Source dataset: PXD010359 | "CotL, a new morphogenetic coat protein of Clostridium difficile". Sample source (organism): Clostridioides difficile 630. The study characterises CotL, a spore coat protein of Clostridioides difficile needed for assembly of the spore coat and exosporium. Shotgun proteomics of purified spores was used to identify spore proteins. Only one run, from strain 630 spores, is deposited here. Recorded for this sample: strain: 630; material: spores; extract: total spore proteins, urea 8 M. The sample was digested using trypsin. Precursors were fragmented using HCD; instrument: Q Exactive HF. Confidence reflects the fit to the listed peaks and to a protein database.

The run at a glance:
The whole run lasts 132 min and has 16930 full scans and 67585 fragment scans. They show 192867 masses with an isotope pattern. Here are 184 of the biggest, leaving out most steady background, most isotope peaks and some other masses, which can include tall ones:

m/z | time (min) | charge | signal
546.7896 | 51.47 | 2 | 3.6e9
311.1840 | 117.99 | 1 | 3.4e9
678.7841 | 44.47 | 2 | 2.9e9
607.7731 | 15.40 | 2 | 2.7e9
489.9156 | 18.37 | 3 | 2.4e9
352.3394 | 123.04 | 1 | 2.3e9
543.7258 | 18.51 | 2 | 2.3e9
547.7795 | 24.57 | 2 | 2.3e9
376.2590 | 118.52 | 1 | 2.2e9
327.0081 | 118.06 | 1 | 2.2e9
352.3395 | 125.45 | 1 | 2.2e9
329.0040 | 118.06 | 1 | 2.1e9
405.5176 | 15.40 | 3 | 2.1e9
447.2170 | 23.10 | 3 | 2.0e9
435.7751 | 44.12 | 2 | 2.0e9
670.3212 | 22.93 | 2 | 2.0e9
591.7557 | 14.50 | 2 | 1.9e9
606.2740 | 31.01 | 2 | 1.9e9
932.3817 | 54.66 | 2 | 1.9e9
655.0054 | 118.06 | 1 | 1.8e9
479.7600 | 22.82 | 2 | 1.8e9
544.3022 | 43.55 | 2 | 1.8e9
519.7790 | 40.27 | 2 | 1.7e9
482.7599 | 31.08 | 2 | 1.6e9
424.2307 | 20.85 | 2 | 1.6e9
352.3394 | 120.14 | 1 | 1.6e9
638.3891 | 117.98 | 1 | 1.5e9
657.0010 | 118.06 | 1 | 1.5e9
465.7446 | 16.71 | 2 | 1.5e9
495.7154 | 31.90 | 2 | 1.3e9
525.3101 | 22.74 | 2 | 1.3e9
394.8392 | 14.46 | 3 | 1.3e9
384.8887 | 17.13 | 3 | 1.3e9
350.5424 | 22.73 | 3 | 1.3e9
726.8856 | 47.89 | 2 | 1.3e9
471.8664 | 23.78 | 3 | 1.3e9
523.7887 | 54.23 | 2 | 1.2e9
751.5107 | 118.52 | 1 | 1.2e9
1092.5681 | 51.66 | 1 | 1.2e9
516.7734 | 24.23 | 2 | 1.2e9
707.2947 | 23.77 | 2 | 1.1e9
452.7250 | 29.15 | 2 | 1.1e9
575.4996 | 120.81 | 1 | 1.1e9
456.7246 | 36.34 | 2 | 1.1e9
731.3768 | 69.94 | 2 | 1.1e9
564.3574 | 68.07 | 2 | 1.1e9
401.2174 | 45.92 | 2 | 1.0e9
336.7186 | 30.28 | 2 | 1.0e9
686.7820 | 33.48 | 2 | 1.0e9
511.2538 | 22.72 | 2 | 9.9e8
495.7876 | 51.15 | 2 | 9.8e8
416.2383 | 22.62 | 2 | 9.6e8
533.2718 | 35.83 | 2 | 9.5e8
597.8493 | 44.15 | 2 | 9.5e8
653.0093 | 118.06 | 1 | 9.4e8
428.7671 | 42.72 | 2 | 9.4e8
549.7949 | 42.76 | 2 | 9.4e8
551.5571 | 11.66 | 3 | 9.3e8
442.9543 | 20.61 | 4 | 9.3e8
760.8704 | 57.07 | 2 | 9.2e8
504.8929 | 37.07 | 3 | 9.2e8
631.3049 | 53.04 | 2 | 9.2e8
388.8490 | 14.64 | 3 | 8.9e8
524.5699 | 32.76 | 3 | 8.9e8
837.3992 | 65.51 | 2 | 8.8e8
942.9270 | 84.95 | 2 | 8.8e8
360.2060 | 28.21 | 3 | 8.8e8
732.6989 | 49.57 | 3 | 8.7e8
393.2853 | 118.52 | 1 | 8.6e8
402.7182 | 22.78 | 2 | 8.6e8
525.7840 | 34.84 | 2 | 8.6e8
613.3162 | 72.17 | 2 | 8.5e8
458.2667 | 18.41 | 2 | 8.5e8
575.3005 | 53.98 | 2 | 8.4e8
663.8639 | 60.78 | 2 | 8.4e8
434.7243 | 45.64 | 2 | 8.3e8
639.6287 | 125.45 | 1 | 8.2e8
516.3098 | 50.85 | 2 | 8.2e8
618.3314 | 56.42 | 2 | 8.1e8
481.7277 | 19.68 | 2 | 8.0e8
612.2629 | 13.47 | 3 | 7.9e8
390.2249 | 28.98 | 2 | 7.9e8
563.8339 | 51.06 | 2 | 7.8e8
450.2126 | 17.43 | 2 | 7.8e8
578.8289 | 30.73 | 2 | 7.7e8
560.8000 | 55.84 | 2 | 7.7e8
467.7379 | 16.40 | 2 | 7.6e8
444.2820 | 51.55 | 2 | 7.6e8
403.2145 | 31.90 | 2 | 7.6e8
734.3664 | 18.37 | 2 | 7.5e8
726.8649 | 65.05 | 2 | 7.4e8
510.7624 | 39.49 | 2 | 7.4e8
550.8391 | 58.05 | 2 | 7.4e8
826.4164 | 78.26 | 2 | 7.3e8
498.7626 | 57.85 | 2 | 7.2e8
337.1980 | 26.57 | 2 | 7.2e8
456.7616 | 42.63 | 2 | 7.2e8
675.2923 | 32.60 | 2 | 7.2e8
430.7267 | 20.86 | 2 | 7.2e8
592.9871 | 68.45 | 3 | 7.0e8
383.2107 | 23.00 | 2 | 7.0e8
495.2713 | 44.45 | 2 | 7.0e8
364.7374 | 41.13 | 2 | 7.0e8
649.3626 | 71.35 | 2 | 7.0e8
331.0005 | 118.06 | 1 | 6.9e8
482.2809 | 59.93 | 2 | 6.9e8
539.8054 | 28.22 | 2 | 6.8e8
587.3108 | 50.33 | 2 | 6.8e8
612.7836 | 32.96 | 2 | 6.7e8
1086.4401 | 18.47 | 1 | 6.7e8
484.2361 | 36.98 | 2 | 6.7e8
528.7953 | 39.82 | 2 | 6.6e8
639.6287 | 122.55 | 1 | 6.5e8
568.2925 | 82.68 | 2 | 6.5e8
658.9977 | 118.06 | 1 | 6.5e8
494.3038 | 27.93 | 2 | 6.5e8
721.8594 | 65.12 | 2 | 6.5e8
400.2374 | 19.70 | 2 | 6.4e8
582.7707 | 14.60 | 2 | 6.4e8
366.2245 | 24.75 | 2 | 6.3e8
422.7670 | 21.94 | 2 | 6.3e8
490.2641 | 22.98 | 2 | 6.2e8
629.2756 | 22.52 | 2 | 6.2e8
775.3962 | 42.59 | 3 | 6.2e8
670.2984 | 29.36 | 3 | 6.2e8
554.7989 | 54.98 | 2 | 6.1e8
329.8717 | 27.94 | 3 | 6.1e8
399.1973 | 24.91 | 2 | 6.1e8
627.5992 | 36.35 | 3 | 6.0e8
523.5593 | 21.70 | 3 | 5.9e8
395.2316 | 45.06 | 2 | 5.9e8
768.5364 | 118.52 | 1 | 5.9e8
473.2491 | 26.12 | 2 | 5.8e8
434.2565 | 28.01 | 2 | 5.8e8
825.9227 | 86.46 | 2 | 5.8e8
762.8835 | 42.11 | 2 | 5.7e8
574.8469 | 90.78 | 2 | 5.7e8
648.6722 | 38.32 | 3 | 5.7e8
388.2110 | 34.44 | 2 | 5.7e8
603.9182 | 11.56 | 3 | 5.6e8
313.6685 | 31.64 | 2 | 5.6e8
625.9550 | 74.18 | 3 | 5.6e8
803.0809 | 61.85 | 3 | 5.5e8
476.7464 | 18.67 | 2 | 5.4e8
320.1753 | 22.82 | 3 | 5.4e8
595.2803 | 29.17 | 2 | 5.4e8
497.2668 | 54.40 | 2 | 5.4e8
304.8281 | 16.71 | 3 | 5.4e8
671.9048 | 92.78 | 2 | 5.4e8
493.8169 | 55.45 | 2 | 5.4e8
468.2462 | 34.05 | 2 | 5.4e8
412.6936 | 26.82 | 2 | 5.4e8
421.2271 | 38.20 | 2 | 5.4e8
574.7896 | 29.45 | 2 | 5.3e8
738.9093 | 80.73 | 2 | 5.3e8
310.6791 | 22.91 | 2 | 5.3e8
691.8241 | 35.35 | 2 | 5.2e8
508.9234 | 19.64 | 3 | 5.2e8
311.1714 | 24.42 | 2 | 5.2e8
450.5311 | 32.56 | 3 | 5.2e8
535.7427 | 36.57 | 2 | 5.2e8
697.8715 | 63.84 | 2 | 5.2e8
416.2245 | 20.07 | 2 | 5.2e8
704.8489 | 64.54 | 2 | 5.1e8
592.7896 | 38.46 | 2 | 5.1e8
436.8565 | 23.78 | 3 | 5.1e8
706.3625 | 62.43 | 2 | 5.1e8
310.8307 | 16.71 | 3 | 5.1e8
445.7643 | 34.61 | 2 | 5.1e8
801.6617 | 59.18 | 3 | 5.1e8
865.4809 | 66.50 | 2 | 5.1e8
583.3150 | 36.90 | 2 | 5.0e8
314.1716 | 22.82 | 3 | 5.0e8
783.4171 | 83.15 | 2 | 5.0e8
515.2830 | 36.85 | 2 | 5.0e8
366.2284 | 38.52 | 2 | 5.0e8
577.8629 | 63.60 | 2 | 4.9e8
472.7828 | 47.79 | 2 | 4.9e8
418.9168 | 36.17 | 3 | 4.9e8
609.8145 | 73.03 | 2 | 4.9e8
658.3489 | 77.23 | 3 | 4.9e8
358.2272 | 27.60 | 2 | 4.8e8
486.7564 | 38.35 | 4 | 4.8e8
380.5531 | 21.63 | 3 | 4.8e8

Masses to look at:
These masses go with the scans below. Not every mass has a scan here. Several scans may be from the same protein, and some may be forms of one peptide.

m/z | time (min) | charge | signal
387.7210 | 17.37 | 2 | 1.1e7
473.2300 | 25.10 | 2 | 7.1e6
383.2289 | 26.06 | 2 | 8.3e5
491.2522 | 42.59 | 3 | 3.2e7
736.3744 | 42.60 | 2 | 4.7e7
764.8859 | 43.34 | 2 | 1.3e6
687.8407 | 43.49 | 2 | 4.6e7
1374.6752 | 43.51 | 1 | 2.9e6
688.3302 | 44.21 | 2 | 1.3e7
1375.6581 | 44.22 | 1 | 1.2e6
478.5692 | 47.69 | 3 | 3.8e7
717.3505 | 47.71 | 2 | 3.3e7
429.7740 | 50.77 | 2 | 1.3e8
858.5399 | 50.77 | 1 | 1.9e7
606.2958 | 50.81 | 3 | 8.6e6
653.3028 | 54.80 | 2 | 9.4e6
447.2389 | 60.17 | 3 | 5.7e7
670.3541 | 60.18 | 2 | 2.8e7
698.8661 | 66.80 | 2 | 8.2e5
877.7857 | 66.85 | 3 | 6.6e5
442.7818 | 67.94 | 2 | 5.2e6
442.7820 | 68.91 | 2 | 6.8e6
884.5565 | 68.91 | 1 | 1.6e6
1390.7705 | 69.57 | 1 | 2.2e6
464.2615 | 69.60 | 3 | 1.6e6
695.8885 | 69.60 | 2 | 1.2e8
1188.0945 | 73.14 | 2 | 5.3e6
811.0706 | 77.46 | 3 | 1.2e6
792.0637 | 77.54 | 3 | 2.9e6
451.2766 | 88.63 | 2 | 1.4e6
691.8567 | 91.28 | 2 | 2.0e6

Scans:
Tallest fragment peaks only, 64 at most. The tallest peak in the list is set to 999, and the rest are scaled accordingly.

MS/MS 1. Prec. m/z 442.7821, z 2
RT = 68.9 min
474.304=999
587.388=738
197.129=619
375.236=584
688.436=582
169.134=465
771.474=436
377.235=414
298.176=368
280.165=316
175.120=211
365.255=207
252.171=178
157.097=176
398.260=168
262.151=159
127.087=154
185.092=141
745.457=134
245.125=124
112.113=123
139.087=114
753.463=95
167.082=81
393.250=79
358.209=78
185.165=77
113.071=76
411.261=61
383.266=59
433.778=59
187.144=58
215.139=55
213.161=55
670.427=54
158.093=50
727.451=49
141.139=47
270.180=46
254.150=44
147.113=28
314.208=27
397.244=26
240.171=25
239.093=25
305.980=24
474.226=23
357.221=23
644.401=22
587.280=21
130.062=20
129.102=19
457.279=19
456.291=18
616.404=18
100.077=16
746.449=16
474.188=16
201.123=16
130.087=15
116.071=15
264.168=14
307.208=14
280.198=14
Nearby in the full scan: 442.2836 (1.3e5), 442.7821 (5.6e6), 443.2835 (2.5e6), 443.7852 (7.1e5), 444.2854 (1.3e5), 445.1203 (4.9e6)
Proposed sequence: (+26)-LGTLVLSR, probable
Protein: Global transcriptional regulator CodY (codY, Q18BE1)
Assigned peaks: 112.113 (a1); 158.093 (y1-NH3); 169.134 (a2); 175.120 (y1); 185.165 (int. LV-CO); 187.144 (int. TL-CO); 197.129 (b2); 201.123 (int. LS); 213.161 (int. LV); 215.139 (int. TL); 245.125 (y2-NH3); 262.151 (y2); 270.180 (a3); 280.165 (b3-H2O); 298.176 (b3); 314.208 (int. TLV); 357.221 (y3-H2O); 358.209 (y3-NH3); 375.236 (y3); 383.266 (a4); 393.250 (b4-H2O); 411.261 (b4); 433.778 (parent-H2O²⁺); 456.291 (y4-H2O); 457.279 (y4-NH3); 474.304 (y4); 587.388 (y5); 670.427 (y6-H2O); 688.436 (y6); 727.451 (y7-H2O); 745.457 (y7)

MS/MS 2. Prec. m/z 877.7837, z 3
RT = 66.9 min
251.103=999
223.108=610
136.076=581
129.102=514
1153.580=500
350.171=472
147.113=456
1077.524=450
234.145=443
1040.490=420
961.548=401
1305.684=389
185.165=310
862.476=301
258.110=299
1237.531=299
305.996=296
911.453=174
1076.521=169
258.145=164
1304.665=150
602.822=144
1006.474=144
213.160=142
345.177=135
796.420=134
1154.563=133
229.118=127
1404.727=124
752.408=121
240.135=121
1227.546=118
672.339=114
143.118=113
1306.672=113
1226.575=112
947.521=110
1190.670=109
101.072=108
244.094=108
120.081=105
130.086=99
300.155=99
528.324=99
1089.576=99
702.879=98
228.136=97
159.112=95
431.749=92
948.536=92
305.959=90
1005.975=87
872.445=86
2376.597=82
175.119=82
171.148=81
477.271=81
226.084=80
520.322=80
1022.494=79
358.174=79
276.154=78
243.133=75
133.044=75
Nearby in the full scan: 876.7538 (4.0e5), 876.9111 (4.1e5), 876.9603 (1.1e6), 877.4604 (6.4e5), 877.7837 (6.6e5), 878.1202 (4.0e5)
Proposed sequence: VLGLHLNDVQDSSVIEDEYTKQK as its M+1 isotope, probable
Protein: Global transcriptional regulator CodY (codY, Q18BE1)
Assigned peaks: 101.072 (imm Q); 129.102 (y1-H2O); 130.086 (y1-NH3); 136.076 (imm Y); 147.113 (y1); 185.165 (a2); 213.160 (b2); 258.145 (y2-NH3); 431.749 (b8²⁺); 520.322 (b5); 602.822 (b11²⁺); 796.420 (y6); 862.476 (b8); 911.453 (y7); 961.548 (b9); 1022.494 (y8-H2O); 1040.490 (y8); 1153.580 (y9)

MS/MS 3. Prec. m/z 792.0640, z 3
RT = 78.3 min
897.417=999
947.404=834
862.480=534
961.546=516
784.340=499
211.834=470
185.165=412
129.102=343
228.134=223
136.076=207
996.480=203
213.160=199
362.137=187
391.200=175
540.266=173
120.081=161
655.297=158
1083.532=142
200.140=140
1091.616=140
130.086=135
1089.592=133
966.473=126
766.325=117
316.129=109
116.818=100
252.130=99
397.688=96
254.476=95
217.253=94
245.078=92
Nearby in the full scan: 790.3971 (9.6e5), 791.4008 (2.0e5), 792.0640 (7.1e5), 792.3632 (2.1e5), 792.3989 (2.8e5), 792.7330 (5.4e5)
Proposed sequence: VLGLHLNDVQDSSVIEDEYTK, confident
Protein: Global transcriptional regulator CodY (codY, Q18BE1)
Assigned peaks: 129.102 (y1-H2O); 130.086 (y1-NH3); 136.076 (imm Y); 185.165 (a2); 200.140 (int. LN-CO); 213.160 (b2); 228.134 (int. LN); 245.078 (int. ED); 540.266 (y4); 655.297 (y5); 766.325 (y6-H2O); 784.340 (y6); 862.480 (b8); 897.417 (y7); 961.546 (b9); 996.480 (y8); 1083.532 (y9); 1089.592 (b10)

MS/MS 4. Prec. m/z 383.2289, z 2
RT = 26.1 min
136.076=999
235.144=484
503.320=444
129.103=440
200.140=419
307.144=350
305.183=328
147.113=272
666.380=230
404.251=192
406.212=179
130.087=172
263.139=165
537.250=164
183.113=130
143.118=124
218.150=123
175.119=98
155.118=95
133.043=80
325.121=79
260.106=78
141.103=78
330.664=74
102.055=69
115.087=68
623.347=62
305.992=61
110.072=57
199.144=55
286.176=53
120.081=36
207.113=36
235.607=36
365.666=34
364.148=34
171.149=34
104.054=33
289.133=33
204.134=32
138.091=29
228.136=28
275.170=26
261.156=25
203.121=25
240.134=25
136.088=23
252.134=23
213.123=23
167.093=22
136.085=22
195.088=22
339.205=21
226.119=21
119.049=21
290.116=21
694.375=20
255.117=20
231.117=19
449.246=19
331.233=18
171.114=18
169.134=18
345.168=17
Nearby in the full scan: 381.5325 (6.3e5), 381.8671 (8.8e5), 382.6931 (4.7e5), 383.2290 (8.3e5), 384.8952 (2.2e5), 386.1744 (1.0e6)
Proposed sequence: VYVVSAK, confident
Protein: Global transcriptional regulator CodY (codY, Q18BE1)
Assigned peaks: 129.103 (y1-H2O); 130.087 (y1-NH3); 136.076 (imm Y); 147.113 (y1); 171.149 (int. VV-CO); 199.144 (int. VV); 200.140 (y2-H2O); 218.150 (y2); 235.144 (a2); 263.139 (b2); 286.176 (int. VVS); 305.183 (y3); 404.251 (y4); 503.320 (y5); 666.380 (y6)

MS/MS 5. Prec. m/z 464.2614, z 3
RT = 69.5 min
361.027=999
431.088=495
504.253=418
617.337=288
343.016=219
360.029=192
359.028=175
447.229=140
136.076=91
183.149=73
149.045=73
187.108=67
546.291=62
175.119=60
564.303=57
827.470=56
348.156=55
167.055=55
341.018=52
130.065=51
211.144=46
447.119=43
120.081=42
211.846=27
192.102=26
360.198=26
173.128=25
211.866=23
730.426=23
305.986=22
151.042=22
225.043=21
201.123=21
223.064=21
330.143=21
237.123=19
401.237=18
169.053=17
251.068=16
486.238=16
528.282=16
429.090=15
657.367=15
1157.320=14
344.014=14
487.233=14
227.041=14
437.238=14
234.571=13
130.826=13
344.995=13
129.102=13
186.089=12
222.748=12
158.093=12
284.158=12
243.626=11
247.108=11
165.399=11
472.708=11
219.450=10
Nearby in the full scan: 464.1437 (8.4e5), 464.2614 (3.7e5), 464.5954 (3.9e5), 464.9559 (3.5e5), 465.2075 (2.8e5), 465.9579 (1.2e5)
Proposed sequence: YTTVVPILGSGQR, confident
Protein: Global transcriptional regulator CodY (codY, Q18BE1)
Assigned peaks: 136.076 (imm Y); 158.093 (y1-NH3); 175.119 (y1); 237.123 (a2); 243.626 (y5-H2O²⁺); 247.108 (b2-H2O); 330.143 (int. GSGQ); 348.156 (b3-H2O); 360.198 (y3); 401.237 (int. TTVV); 447.229 (y4); 486.238 (y5-H2O); 487.233 (y5-NH3); 504.253 (y5); 546.291 (b5-H2O); 564.303 (b5); 617.337 (y6); 730.426 (y7); 827.470 (y8)

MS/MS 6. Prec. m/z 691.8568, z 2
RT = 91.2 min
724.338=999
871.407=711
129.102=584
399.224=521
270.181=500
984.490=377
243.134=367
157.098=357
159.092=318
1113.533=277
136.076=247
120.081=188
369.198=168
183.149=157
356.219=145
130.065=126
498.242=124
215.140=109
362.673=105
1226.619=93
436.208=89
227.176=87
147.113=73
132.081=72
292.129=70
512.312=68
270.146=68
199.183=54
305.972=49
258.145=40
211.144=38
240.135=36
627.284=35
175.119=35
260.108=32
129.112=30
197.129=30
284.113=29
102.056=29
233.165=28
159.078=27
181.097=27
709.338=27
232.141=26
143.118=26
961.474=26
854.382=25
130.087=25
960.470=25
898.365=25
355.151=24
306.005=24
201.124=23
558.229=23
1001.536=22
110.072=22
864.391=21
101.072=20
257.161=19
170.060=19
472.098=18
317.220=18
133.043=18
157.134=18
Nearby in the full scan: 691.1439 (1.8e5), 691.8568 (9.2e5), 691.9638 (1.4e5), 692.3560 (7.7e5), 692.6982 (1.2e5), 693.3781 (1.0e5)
Proposed sequence: (carb)-ILEIFPEEHGR, probable
Protein: Global transcriptional regulator CodY (codY, Q18BE1)
Assigned peaks: 102.056 (imm E); 110.072 (imm H); 120.081 (imm F); 129.102 (a1); 129.112 (imm R); 157.098 (b1); 175.119 (y1); 215.140 (int. LE-CO); 232.141 (y2); 243.134 (int. LE); 270.181 (b2); 356.219 (int. LEI); 362.673 (y6²⁺); 369.198 (y3); 399.224 (b3); 436.208 (y7²⁺); 498.242 (y4); 512.312 (b4); 627.284 (y5); 724.338 (y6); 854.382 (y7-NH3); 871.407 (y7); 984.490 (y8); 1113.533 (y9); 1226.619 (y10)

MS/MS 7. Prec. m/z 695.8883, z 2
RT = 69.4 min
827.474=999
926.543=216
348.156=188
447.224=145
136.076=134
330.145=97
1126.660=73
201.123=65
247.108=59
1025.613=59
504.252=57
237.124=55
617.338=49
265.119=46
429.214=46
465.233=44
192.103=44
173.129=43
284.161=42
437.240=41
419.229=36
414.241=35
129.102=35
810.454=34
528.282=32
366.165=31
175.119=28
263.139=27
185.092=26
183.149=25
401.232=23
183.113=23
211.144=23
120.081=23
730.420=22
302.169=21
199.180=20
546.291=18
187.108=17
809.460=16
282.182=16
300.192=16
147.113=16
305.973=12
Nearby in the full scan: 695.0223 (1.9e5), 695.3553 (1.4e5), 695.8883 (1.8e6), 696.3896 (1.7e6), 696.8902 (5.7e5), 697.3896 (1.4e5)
The same neutral mass as scan 5, at another charge and at about the same time. Recurring here: scan 5's y1, y5, y6, y7 and y8.
Proposed sequence: YTTVVPILGSGQR, confident
Protein: Global transcriptional regulator CodY (codY, Q18BE1)
Assigned peaks: 136.076 (imm Y); 173.129 (int. TV-CO); 175.119 (y1); 183.113 (int. TV-H2O); 183.149 (int. PI-CO); 201.123 (int. TV); 211.144 (int. PI); 237.124 (a2); 247.108 (b2-H2O); 265.119 (b2); 282.182 (int. TVV-H2O); 284.161 (int. TTV-H2O); 300.192 (int. TVV); 302.169 (int. TTV); 348.156 (b3-H2O); 366.165 (b3); 414.241 (y8²⁺); 437.240 (a4); 465.233 (b4); 504.252 (y5); 546.291 (b5-H2O); 617.338 (y6); 730.420 (y7); 809.460 (y8-H2O); 810.454 (y8-NH3); 827.474 (y8); 926.543 (y9); 1025.613 (y10); 1126.660 (y11)

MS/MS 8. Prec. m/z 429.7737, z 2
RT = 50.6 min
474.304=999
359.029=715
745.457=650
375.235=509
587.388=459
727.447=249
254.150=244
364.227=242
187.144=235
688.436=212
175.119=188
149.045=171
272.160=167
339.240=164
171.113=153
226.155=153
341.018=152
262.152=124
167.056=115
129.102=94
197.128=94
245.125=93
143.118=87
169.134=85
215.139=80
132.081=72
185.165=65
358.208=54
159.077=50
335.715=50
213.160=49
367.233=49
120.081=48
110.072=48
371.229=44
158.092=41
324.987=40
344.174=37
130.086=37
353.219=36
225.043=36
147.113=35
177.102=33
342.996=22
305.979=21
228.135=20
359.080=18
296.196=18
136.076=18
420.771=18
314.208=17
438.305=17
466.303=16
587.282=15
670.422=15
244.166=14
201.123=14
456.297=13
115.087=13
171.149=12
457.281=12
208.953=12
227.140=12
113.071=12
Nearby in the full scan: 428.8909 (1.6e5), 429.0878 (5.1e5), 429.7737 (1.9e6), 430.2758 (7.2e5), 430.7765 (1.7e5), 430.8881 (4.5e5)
Against scan 1, the neutral mass is about 26.02 Da lighter. Shared peaks include that scan's y1, y2, y3, y4, y5, y6 and y7. Moved by the same mass: scan 1's b2 to 171.113, b3 to 272.160.
Proposed sequence: LGTLVLSR, confident
Protein: Global transcriptional regulator CodY (codY, Q18BE1)
Assigned peaks: 143.118 (a2); 158.092 (y1-NH3); 159.077 (int. GT); 171.113 (b2); 175.119 (y1); 185.165 (int. LV-CO); 187.144 (int. TL-CO); 197.128 (int. TL-H2O); 201.123 (int. LS); 213.160 (int. LV); 215.139 (int. TL); 244.166 (a3); 245.125 (y2-NH3); 254.150 (b3-H2O); 262.152 (y2); 272.160 (b3); 296.196 (int. TLV-H2O); 314.208 (int. TLV); 335.715 (y6-H2O²⁺); 358.208 (y3-NH3); 364.227 (y7-H2O²⁺); 367.233 (b4-H2O); 371.229 (int. GTLV); 375.235 (y3); 420.771 (parent-H2O²⁺); 456.297 (y4-H2O); 457.281 (y4-NH3); 466.303 (b5-H2O); 474.304 (y4); 587.388 (y5); 670.422 (y6-H2O); 688.436 (y6); 727.447 (y7-H2O); 745.457 (y7)

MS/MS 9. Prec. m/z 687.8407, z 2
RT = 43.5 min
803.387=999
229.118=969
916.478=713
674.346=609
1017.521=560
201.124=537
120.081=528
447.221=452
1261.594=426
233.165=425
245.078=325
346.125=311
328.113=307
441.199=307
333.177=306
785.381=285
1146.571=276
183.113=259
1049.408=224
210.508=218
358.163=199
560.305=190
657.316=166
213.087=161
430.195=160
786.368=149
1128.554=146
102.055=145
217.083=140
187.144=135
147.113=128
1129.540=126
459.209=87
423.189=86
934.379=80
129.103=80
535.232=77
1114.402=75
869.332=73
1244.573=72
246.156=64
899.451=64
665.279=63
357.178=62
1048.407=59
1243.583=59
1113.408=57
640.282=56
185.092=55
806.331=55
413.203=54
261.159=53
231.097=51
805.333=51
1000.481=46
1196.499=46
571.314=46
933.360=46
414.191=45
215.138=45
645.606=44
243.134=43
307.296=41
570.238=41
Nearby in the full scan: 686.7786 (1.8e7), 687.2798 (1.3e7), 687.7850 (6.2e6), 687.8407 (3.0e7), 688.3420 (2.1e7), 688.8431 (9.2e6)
Proposed sequence: IDETLENLNGEK, confident
Protein: Global transcriptional regulator CodY (codY, Q18BE1)
Assigned peaks: 102.055 (imm E); 129.103 (y1-H2O); 147.113 (y1); 187.144 (int. TL-CO); 201.124 (a2); 213.087 (int. ET-H2O); 215.138 (int. TL); 217.083 (int. DE-CO); 229.118 (b2); 231.097 (int. ET); 243.134 (int. LE); 245.078 (int. DE); 328.113 (int. DET-H2O); 333.177 (y3); 346.125 (int. DET); 357.178 (int. LEN); 358.163 (b3); 430.195 (y4-NH3); 441.199 (b4-H2O); 447.221 (y4); 459.209 (b4); 560.305 (y5); 657.316 (y6-NH3); 674.346 (y6); 785.381 (y7-H2O); 786.368 (y7-NH3); 803.387 (y7); 899.451 (y8-NH3); 916.478 (y8); 1017.521 (y9); 1128.554 (y10-H2O); 1129.540 (y10-NH3); 1146.571 (y10); 1243.583 (y11-H2O); 1244.573 (y11-NH3); 1261.594 (y11)

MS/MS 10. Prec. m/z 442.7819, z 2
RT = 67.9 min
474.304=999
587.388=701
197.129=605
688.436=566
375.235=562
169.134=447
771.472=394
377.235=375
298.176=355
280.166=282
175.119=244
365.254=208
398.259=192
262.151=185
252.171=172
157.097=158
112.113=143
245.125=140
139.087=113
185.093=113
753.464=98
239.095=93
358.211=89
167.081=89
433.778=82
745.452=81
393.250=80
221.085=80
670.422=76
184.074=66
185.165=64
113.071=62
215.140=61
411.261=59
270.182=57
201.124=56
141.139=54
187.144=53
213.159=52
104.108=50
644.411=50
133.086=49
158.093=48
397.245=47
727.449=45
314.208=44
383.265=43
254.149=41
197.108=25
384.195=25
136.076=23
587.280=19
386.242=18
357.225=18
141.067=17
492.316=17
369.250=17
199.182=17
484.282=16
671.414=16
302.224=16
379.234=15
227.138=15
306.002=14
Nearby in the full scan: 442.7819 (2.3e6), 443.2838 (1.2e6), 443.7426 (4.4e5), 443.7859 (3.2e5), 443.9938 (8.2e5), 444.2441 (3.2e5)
Proposed sequence: (+26)-LGTLVLSR, unlikely
Protein: Global transcriptional regulator CodY (codY, Q18BE1), if the peptide is right
Assigned peaks: 112.113 (a1); 158.093 (y1-NH3); 169.134 (a2); 175.119 (y1); 185.165 (int. LV-CO); 187.144 (int. TL-CO); 197.129 (b2); 201.124 (int. LS); 213.159 (int. LV); 215.140 (int. TL); 245.125 (y2-NH3); 262.151 (y2); 270.182 (a3); 280.166 (b3-H2O); 298.176 (b3); 314.208 (int. TLV); 357.225 (y3-H2O); 358.211 (y3-NH3); 375.235 (y3); 383.265 (a4); 393.250 (b4-H2O); 411.261 (b4); 433.778 (parent-H2O²⁺); 474.304 (y4); 492.316 (b5-H2O); 587.388 (y5); 670.422 (y6-H2O); 671.414 (y6-NH3); 688.436 (y6); 727.449 (y7-H2O); 745.452 (y7)

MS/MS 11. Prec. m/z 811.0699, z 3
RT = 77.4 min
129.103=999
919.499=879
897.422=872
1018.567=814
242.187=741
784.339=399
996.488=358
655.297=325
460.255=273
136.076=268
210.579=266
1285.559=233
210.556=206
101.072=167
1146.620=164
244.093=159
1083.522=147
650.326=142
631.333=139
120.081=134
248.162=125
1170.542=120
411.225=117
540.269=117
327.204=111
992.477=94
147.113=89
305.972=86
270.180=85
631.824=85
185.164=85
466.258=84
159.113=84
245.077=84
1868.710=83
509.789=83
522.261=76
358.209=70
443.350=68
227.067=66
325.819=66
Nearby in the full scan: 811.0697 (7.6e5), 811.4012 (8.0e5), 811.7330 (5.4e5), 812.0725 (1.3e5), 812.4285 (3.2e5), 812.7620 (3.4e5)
Compared with scan 3, this peptide measures about 57.02 Da heavier. Shared peaks include scan 3's y4, y5, y6, y7, y8 and y9. Shifted by that mass: that scan's b2 to 270.180, b8 to 919.499, b9 to 1018.567, b10 to 1146.620.
Proposed sequence: (cam)-VLGLHLNDVQDSSVIEDEYTK, possible; alternatively VLGLH(cam)LNDVQDSSVIEDEYTK, unlikely
Protein: Global transcriptional regulator CodY (codY, Q18BE1), if the peptide is right
Assigned peaks under the best match: 101.072 (imm Q); 129.103 (a1); 136.076 (imm Y); 147.113 (y1); 227.067 (int. ED-H2O); 242.187 (a2); 244.093 (int. QD); 245.077 (int. ED); 248.162 (y2); 270.180 (b2); 327.204 (b3); 411.225 (y3); 460.255 (b8²⁺); 509.789 (b9²⁺); 522.261 (y4-H2O); 540.269 (y4); 631.333 (b11²⁺); 655.297 (y5); 784.339 (y6); 897.422 (y7); 919.499 (b8); 996.488 (y8); 1018.567 (b9); 1083.522 (y9); 1146.620 (b10); 1170.542 (y10)

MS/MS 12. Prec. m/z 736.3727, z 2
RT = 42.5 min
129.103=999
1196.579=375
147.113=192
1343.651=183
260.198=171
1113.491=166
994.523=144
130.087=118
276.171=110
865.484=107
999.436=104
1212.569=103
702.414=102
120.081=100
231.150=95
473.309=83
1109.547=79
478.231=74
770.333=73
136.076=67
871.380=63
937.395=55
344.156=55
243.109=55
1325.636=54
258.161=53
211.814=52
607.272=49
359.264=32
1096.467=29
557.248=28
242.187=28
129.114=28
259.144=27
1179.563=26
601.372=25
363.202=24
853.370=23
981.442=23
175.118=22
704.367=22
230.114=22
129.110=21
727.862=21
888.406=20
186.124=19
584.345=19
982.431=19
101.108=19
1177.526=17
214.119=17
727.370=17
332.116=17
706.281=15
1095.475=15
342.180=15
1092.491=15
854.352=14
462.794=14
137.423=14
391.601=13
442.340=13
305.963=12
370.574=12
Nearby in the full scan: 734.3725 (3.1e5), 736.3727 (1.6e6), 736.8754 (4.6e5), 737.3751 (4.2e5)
Proposed sequence: KFSDEYTQNVLK, confident
Protein: Global transcriptional regulator CodY (codY, Q18BE1)
Assigned peaks: 101.108 (a1); 120.081 (imm F); 129.103 (y1-H2O); 130.087 (y1-NH3); 136.076 (imm Y); 147.113 (y1); 186.124 (int. NV-CO); 214.119 (int. NV); 230.114 (int. TQ); 242.187 (y2-H2O); 243.109 (int. QN); 258.161 (b2-H2O); 259.144 (b2-NH3); 260.198 (y2); 276.171 (b2); 342.180 (int. QNV); 344.156 (int. TQN); 359.264 (y3); 363.202 (b3); 473.309 (y4); 478.231 (b4); 557.248 (b9²⁺); 584.345 (y5-NH3); 601.372 (y5); 607.272 (b5); 702.414 (y6); 727.370 (parent-H2O²⁺); 727.862 (parent-NH3²⁺); 770.333 (b6); 853.370 (b7-H2O); 854.352 (b7-NH3); 865.484 (y7); 871.380 (b7); 981.442 (b8-H2O); 994.523 (y8); 999.436 (b8); 1095.475 (b9-H2O); 1096.467 (b9-NH3); 1109.547 (y9); 1113.491 (b9); 1179.563 (y10-NH3); 1196.579 (y10); 1325.636 (b11); 1343.651 (y11)

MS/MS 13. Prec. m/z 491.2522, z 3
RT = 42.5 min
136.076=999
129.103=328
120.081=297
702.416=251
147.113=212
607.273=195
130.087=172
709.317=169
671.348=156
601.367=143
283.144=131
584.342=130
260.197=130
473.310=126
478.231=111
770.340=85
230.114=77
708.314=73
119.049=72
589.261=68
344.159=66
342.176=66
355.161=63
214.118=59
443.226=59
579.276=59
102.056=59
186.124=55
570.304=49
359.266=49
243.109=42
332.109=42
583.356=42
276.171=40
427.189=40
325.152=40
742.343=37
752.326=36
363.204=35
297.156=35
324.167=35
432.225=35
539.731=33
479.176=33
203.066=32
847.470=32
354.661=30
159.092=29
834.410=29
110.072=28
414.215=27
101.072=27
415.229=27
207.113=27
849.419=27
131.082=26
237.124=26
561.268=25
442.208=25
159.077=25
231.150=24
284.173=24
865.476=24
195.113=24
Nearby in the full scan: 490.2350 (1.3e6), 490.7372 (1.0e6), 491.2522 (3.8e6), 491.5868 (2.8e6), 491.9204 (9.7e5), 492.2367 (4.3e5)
The same neutral mass as scan 12, at another charge and at about the same time. Shared peaks include scan 12's b6, y1, y2, y3, y4, y5, y6 and y7.
Proposed sequence: KFSDEYTQNVLK, confident
Protein: Global transcriptional regulator CodY (codY, Q18BE1)
Assigned peaks: 101.072 (imm Q); 102.056 (imm E); 120.081 (imm F); 129.103 (y1-H2O); 130.087 (y1-NH3); 136.076 (imm Y); 147.113 (y1); 186.124 (int. NV-CO); 203.066 (int. SD); 214.118 (int. NV); 230.114 (int. TQ); 243.109 (int. QN); 260.197 (y2); 276.171 (b2); 332.109 (int. SDE); 342.176 (int. QNV); 344.159 (int. TQN); 359.266 (y3); 363.204 (b3); 427.189 (b7-H2O²⁺); 443.226 (int. TQNV); 473.310 (y4); 478.231 (b4); 479.176 (int. FSDE); 579.276 (a5); 584.342 (y5-NH3); 589.261 (b5-H2O); 601.367 (y5); 607.273 (b5); 702.416 (y6); 742.343 (a6); 752.326 (b6-H2O); 770.340 (b6); 847.470 (y7-H2O); 865.476 (y7)

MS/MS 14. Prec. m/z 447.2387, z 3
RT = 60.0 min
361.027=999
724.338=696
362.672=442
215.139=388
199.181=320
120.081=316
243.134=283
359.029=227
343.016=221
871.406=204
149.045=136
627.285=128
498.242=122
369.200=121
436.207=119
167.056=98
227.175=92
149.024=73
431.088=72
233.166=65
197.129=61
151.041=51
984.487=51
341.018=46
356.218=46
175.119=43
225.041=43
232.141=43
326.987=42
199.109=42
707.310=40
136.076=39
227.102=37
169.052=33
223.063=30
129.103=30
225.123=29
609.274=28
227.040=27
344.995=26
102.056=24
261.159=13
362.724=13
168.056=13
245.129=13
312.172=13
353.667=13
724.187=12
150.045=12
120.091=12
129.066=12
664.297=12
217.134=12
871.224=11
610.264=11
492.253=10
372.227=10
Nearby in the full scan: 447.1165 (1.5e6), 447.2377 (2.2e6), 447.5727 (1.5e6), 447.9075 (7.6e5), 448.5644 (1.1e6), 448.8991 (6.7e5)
Against scan 6, the neutral mass is about 43.00 Da lighter. Shared peaks include scan 6's y3, y4, y5, y6, y6²⁺, y7, y7²⁺ and y8. Shifted by that mass: that scan's b2 to 227.175, b3 to 356.218.
Proposed sequence: ILEIFPEEHGR, confident
Protein: Global transcriptional regulator CodY (codY, Q18BE1)
Assigned peaks: 102.056 (imm E); 120.081 (imm F); 175.119 (y1); 199.109 (int. PE-CO); 199.181 (a2); 215.139 (int. LE-CO); 217.134 (int. FP-CO); 225.123 (int. LE-H2O); 227.102 (int. PE); 227.175 (b2); 232.141 (y2); 233.166 (int. IF-CO); 243.134 (int. LE); 245.129 (int. FP); 261.159 (int. IF); 353.667 (y6-H2O²⁺); 356.218 (b3); 362.672 (y6²⁺); 369.200 (y3); 436.207 (y7²⁺); 498.242 (y4); 609.274 (y5-H2O); 610.264 (y5-NH3); 627.285 (y5); 707.310 (y6-NH3); 724.338 (y6); 871.406 (y7); 984.487 (y8)

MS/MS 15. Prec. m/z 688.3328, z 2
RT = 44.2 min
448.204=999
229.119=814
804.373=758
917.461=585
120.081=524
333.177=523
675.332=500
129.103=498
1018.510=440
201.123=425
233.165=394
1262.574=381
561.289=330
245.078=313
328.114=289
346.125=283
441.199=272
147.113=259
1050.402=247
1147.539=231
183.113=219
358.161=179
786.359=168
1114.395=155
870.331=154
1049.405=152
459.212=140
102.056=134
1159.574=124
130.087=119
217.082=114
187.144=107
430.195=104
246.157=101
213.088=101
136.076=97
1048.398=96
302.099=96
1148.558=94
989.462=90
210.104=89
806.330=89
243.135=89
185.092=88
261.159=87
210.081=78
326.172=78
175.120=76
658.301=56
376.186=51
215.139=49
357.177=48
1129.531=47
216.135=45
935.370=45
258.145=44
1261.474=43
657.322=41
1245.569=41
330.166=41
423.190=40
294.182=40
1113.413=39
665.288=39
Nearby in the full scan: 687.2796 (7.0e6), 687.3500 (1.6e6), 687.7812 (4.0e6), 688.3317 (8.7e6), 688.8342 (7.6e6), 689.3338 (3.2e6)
Against scan 9, this peptide measures about 0.98 Da heavier. Shared peaks include scan 9's b2, b3, b4, y1 and y3. Shifted by that mass: that scan's y4 to 448.204, y5 to 561.289, y6 to 675.332, y7 to 804.373, y8 to 917.461.
Proposed sequence: IDETLENLN(deam)GEK, confident
Protein: Global transcriptional regulator CodY (codY, Q18BE1)
Assigned peaks: 102.056 (imm E); 129.103 (y1-H2O); 130.087 (y1-NH3); 147.113 (y1); 187.144 (int. TL-CO); 201.123 (a2); 215.139 (int. TL); 217.082 (int. DE-CO); 229.119 (b2); 243.135 (int. LE); 245.078 (int. DE); 258.145 (y2-H2O); 302.099 (int. N(deam)GE); 328.114 (int. DET-H2O); 330.166 (a3); 333.177 (y3); 346.125 (int. DET); 357.177 (int. LEN); 358.161 (b3); 430.195 (y4-H2O); 441.199 (b4-H2O); 448.204 (y4); 459.212 (b4); 561.289 (y5); 657.322 (y6-H2O); 658.301 (y6-NH3); 675.332 (y6); 786.359 (y7-H2O); 804.373 (y7); 917.461 (y8); 1018.510 (y9); 1129.531 (y10-H2O); 1147.539 (y10); 1262.574 (y11)

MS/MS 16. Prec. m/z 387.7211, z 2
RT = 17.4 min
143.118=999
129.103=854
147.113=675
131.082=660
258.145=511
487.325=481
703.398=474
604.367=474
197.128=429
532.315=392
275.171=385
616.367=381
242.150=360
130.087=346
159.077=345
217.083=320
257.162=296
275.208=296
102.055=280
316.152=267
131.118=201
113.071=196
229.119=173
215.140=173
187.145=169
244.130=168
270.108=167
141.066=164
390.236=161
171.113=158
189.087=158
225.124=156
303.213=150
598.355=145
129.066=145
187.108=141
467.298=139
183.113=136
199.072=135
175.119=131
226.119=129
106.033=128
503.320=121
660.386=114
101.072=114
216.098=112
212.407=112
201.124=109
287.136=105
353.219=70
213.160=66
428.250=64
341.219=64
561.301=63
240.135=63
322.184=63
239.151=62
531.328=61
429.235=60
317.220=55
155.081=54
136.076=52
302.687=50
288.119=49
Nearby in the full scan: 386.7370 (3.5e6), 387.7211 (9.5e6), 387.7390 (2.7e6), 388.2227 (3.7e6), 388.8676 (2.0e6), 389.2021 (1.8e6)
Proposed sequence: ASEVLQK, likely
Protein: Global transcriptional regulator CodY (codY, Q18BE1), if the peptide is right
Assigned peaks: 101.072 (imm Q); 102.055 (imm E); 129.103 (y1-H2O); 130.087 (y1-NH3); 131.082 (a2); 141.066 (b2-H2O); 147.113 (y1); 159.077 (b2); 257.162 (y2-H2O); 258.145 (y2-NH3); 270.108 (b3-H2O); 275.171 (y2); 288.119 (b3); 316.152 (int. SEV); 341.219 (int. VLQ); 429.235 (int. SEVL); 487.325 (y4); 598.355 (y5-H2O); 616.367 (y5); 703.398 (y6)

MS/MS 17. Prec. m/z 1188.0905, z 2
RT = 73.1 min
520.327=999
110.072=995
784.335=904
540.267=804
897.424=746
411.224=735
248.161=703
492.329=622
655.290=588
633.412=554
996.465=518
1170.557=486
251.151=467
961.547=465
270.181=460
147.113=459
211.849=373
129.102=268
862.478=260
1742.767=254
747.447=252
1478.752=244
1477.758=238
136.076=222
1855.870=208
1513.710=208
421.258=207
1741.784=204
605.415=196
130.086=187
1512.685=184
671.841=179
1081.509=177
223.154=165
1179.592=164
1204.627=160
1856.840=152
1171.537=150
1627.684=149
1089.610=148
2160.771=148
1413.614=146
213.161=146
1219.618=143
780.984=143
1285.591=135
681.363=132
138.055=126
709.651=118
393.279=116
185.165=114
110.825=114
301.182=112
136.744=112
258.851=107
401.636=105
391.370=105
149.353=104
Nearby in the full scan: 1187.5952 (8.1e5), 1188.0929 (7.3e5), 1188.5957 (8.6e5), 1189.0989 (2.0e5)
Proposed sequence: VLGLHLNDVQDSSVIEDEYTK as its M+1 isotope, confident
Protein: Global transcriptional regulator CodY (codY, Q18BE1)
Assigned peaks: 110.072 (imm H); 129.102 (y1-H2O); 130.086 (y1-NH3); 136.076 (imm Y); 147.113 (y1); 185.165 (a2); 213.161 (b2); 223.154 (int. LH-CO); 248.161 (y2); 251.151 (int. LH); 270.181 (b3); 411.224 (y3); 421.258 (int. LGLH); 492.329 (a5); 520.327 (b5); 540.267 (y4); 605.415 (a6); 633.412 (b6); 655.290 (y5); 747.447 (b7); 784.335 (y6); 862.478 (b8); 897.424 (y7); 961.547 (b9); 996.465 (y17²⁺); 1081.509 (y19²⁺); 1089.610 (b10); 1170.557 (y10); 1204.627 (b11); 1285.591 (y11); 1413.614 (y12); 1477.758 (b14); 1478.752 (b14 isotope); 1512.685 (y13); 1741.784 (y15)

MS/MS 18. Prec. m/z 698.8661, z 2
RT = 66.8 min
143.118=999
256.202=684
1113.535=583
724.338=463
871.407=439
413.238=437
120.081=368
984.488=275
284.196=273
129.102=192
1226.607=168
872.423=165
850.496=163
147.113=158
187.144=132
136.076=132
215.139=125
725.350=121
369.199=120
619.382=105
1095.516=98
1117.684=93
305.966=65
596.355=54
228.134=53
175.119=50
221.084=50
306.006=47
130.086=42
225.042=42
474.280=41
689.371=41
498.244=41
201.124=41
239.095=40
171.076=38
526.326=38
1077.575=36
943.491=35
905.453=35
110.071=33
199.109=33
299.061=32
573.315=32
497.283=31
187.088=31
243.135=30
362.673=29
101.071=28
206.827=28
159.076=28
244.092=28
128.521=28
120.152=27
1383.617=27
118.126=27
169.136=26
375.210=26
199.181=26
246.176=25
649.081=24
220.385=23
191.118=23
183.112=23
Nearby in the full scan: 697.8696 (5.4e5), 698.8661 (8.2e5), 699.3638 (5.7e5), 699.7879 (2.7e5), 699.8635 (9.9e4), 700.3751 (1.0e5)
Relative to scan 14, the neutral mass is about 57.02 Da heavier. The peaks in common include scan 14's y1, y3, y4, y6, y6²⁺, y7 and y8. Shifted by that mass: that scan's b2 to 284.196, b3 to 413.238.
Proposed sequence: (cam)-ILEIFPEEHGR, likely
Protein: Global transcriptional regulator CodY (codY, Q18BE1), if the peptide is right
Assigned peaks: 110.071 (imm H); 120.081 (imm F); 143.118 (a1); 175.119 (y1); 215.139 (int. LE-CO); 243.135 (int. LE); 256.202 (a2); 284.196 (b2); 362.673 (y6²⁺); 369.199 (y3); 413.238 (b3); 498.244 (y4); 526.326 (b4); 724.338 (y6); 871.407 (y7); 984.488 (y8); 1095.516 (y9-H2O); 1113.535 (y9); 1226.607 (y10)

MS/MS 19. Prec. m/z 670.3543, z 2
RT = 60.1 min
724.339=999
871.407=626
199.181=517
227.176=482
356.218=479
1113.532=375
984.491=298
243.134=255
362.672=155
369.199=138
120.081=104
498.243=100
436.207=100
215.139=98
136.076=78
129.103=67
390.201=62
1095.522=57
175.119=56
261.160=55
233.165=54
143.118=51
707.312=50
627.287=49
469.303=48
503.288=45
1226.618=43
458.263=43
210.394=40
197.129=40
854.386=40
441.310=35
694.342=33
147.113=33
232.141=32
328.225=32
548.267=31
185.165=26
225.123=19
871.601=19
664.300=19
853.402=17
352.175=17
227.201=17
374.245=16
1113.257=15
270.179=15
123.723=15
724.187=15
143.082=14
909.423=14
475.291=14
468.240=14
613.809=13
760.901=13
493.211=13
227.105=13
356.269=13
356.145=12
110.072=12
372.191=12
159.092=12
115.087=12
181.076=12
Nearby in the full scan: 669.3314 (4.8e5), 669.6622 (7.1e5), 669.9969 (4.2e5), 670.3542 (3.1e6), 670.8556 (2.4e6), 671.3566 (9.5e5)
The same neutral mass as scan 14, at another charge and at about the same time. The peaks in common include that scan's y3, y4, y5, y6, y6²⁺, y7, y7²⁺ and y8.
Proposed sequence: ILEIFPEEHGR, confident
Protein: Global transcriptional regulator CodY (codY, Q18BE1)
Assigned peaks: 110.072 (imm H); 120.081 (imm F); 175.119 (y1); 199.181 (a2); 215.139 (int. LE-CO); 225.123 (int. LE-H2O); 227.105 (int. PE); 227.176 (b2); 232.141 (y2); 233.165 (int. IF-CO); 243.134 (int. LE); 261.160 (int. IF); 328.225 (a3); 352.175 (y3-NH3); 356.145 (int. PEE); 356.218 (b3); 362.672 (y6²⁺); 369.199 (y3); 372.191 (int. EIF-H2O); 390.201 (int. EIF); 436.207 (y7²⁺); 441.310 (a4); 469.303 (b4); 498.243 (y4); 503.288 (int. LEIF); 548.267 (y9-H2O²⁺); 613.809 (y10²⁺); 627.287 (y5); 707.312 (y6-NH3); 724.339 (y6); 853.402 (y7-H2O); 854.386 (y7-NH3); 871.407 (y7); 984.491 (y8); 1095.522 (y9-H2O); 1113.532 (y9); 1226.618 (y10)

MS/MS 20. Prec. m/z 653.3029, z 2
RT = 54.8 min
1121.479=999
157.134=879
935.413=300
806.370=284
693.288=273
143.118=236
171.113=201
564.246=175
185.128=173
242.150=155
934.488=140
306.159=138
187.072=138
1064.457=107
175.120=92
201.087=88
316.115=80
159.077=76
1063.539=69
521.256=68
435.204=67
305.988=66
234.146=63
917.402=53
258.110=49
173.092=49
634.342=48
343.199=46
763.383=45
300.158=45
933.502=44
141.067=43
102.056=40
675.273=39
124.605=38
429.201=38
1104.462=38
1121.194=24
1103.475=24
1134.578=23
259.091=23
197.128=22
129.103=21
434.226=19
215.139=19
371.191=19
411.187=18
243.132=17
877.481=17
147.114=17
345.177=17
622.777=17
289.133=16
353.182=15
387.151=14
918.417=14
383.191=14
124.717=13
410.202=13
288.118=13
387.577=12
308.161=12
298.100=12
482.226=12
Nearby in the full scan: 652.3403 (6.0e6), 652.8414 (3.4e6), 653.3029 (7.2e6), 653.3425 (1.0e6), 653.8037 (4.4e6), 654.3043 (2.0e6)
Proposed sequence: AIGEELEEEMR, confident
Protein: Global transcriptional regulator CodY (codY, Q18BE1)
Assigned peaks: 102.056 (imm E); 157.134 (a2); 159.077 (int. GE-CO); 175.120 (y1); 185.128 (b2); 187.072 (int. GE); 215.139 (int. EL-CO); 242.150 (b3); 243.132 (int. EL); 259.091 (int. EE); 289.133 (y2-NH3); 300.158 (int. IGE); 306.159 (y2); 316.115 (int. GEE); 343.199 (a4); 353.182 (b4-H2O); 371.191 (b4); 429.201 (int. IGEE); 435.204 (y3); 482.226 (b5-H2O); 564.246 (y4); 675.273 (y5-H2O); 693.288 (y5); 806.370 (y6); 917.402 (y7-H2O); 935.413 (y7); 1064.457 (y8); 1103.475 (y9-H2O); 1104.462 (y9-NH3); 1121.479 (y9)
Probably co-isolated: GLAEGLEISAESK (2+, m/z 652.34): 147.114 (y1); 171.113 (b2); 234.146 (y2); 434.226 (y4); 521.256 (y5); 634.342 (y6); 763.383 (y7)

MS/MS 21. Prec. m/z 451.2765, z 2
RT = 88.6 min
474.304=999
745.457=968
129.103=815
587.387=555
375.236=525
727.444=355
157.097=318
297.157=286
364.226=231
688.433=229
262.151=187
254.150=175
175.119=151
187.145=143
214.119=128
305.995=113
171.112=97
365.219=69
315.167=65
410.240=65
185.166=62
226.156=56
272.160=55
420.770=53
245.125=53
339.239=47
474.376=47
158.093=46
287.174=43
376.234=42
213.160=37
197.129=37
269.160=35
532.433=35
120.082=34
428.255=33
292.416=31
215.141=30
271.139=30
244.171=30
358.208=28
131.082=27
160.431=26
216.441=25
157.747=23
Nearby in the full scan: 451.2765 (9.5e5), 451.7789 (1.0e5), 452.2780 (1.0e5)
Compared with scan 8, this peptide measures about 43.01 Da heavier. The peaks in common include scan 8's y1, y2, y3, y4, y5, y6 and y7. Shifted by that mass: scan 8's b2 to 214.119, b3 to 315.167.
Proposed sequence: (carb)-LGTLVLSR, probable
Protein: Global transcriptional regulator CodY (codY, Q18BE1)
Assigned peaks: 129.103 (a1); 157.097 (b1); 158.093 (y1-NH3); 175.119 (y1); 185.166 (int. LV-CO); 187.145 (int. TL-CO); 197.129 (int. TL-H2O); 213.160 (int. LV); 214.119 (b2); 215.141 (int. TL); 245.125 (y2-NH3); 254.150 (int. GTL-H2O); 262.151 (y2); 272.160 (int. GTL); 287.174 (a3); 297.157 (b3-H2O); 315.167 (b3); 358.208 (y3-NH3); 364.226 (y7-H2O²⁺); 375.236 (y3); 410.240 (b4-H2O); 428.255 (b4); 474.304 (y4); 587.387 (y5); 688.433 (y6); 745.457 (y7)

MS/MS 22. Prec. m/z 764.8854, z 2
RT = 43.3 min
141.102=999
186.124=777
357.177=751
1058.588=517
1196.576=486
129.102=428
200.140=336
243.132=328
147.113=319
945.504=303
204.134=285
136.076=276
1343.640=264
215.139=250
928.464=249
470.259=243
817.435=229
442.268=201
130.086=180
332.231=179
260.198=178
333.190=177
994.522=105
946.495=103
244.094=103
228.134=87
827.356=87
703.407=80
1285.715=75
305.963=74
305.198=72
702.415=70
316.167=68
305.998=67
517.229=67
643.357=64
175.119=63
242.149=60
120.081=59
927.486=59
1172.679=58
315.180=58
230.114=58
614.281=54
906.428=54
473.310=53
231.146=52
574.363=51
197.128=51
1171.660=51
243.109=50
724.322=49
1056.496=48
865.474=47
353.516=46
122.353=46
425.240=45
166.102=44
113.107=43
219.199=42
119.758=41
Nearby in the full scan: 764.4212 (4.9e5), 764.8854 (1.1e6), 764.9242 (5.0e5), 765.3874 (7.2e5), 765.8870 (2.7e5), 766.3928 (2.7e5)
Against scan 13, this peptide measures about 57.02 Da heavier. The peaks in common include scan 13's y1, y2, y4, y6 and y7. Moved by the same mass: that scan's b2 to 333.190, b6 to 827.356.
Proposed sequence: (cam)-KFSDEYTQNVLK, likely; alternatively K(cam)FSDEYTQNVLK, unlikely
Protein: Global transcriptional regulator CodY (codY, Q18BE1)
Assigned peaks under the best match: 120.081 (imm F); 129.102 (y1-H2O); 130.086 (y1-NH3); 136.076 (imm Y); 147.113 (y1); 186.124 (b1); 260.198 (y2); 305.198 (a2); 315.180 (b2-H2O); 316.167 (b2-NH3); 333.190 (b2); 473.310 (y4); 702.415 (y6); 827.356 (b6); 865.474 (y7); 994.522 (y8); 1196.576 (y10); 1343.640 (y11)

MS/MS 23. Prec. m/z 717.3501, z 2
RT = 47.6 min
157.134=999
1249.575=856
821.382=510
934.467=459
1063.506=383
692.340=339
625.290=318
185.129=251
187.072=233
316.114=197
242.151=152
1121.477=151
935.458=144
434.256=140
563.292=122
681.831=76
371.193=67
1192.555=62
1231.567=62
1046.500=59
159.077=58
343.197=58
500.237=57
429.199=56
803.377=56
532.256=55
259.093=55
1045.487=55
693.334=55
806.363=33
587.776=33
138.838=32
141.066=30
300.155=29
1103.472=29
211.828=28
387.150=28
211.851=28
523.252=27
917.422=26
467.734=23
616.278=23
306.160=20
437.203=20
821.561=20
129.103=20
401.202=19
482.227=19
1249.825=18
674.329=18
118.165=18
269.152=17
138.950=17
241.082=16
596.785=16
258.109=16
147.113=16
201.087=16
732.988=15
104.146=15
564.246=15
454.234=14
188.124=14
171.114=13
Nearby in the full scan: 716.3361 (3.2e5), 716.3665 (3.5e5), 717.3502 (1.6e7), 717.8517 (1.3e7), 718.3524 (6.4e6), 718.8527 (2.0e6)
Compared with scan 20, this peptide measures about 128.09 Da heavier. The peaks in common include that scan's b2, b3 and b4. Moved by the same mass: scan 20's y2 to 434.256 (y3 here), y3 to 563.292 (y4 here), y4 to 692.340 (y5 here), y5 to 821.382 (y6 here), y6 to 934.467 (y7 here).
Proposed sequence: AIGEELEEEMRK, confident
Protein: Global transcriptional regulator CodY (codY, Q18BE1)
Assigned peaks: 129.103 (y1-H2O); 147.113 (y1); 157.134 (a2); 159.077 (int. GE-CO); 171.114 (int. IG); 185.129 (b2); 187.072 (int. GE); 241.082 (int. EE-H2O); 242.151 (b3); 259.093 (int. EE); 300.155 (int. IGE); 316.114 (int. GEE); 343.197 (a4); 371.193 (b4); 429.199 (int. IGEE); 434.256 (y3); 467.734 (y7²⁺); 482.227 (b5-H2O); 500.237 (b5); 523.252 (y8-H2O²⁺); 532.256 (y8²⁺); 563.292 (y4); 587.776 (y9-H2O²⁺); 596.785 (y9²⁺); 616.278 (y10-H2O²⁺); 625.290 (y10²⁺); 674.329 (y5-H2O); 681.831 (y11²⁺); 692.340 (y5); 803.377 (y6-H2O); 821.382 (y6); 934.467 (y7); 1063.506 (y8); 1192.555 (y9); 1231.567 (y10-H2O); 1249.575 (y10)

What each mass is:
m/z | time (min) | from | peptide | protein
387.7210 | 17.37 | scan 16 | ASEVLQK (uncertain) | codY, if the peptide is right
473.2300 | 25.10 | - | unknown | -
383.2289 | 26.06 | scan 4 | VYVVSAK | codY
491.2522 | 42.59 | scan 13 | KFSDEYTQNVLK | codY
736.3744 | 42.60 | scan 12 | KFSDEYTQNVLK | codY
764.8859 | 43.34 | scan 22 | (cam)-KFSDEYTQNVLK (site uncertain) | codY
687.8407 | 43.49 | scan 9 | IDETLENLNGEK | codY
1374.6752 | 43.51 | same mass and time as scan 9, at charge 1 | IDETLENLNGEK | codY
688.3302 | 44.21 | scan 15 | IDETLENLN(deam)GEK | codY
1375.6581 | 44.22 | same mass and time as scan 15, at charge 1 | IDETLENLN(deam)GEK | codY
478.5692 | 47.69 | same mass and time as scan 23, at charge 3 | AIGEELEEEMRK | codY
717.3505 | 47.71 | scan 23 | AIGEELEEEMRK | codY
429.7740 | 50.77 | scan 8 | LGTLVLSR | codY
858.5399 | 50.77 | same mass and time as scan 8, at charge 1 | LGTLVLSR | codY
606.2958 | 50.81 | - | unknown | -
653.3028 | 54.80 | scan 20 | AIGEELEEEMR | codY
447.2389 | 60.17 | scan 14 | ILEIFPEEHGR | codY
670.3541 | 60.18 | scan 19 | ILEIFPEEHGR | codY
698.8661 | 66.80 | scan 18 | (cam)-ILEIFPEEHGR (uncertain) | codY, if the peptide is right
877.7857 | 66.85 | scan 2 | VLGLHLNDVQDSSVIEDEYTKQK as its M+1 isotope | codY
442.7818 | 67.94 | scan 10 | (+26)-LGTLVLSR (only a guess) | codY, if the peptide is right
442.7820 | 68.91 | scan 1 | (+26)-LGTLVLSR | codY
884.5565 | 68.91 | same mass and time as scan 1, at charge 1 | (+26)-LGTLVLSR | codY
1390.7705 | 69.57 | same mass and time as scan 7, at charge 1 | YTTVVPILGSGQR | codY
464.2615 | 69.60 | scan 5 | YTTVVPILGSGQR | codY
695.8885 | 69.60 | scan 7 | YTTVVPILGSGQR | codY
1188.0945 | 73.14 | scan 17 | VLGLHLNDVQDSSVIEDEYTK as its M+1 isotope | codY
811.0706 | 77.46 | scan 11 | (cam)-VLGLHLNDVQDSSVIEDEYTK (uncertain) | codY, if the peptide is right
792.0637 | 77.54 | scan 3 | VLGLHLNDVQDSSVIEDEYTK | codY
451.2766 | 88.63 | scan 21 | (carb)-LGTLVLSR | codY
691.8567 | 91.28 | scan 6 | (carb)-ILEIFPEEHGR | codY

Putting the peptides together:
- Scans 1, 2, 3, 4, 5, 6, 7, 8, 9, 12, 13, 14, 15, 17, 19, 20, 21, 22 and 23: 10 peptides of Global transcriptional regulator CodY (codY, Q18BE1). These scans cover residues 41-47, 50-107, 111-131 and 158-169 of its 261 residues. Scans 10, 11, 16 and 18 may belong here too.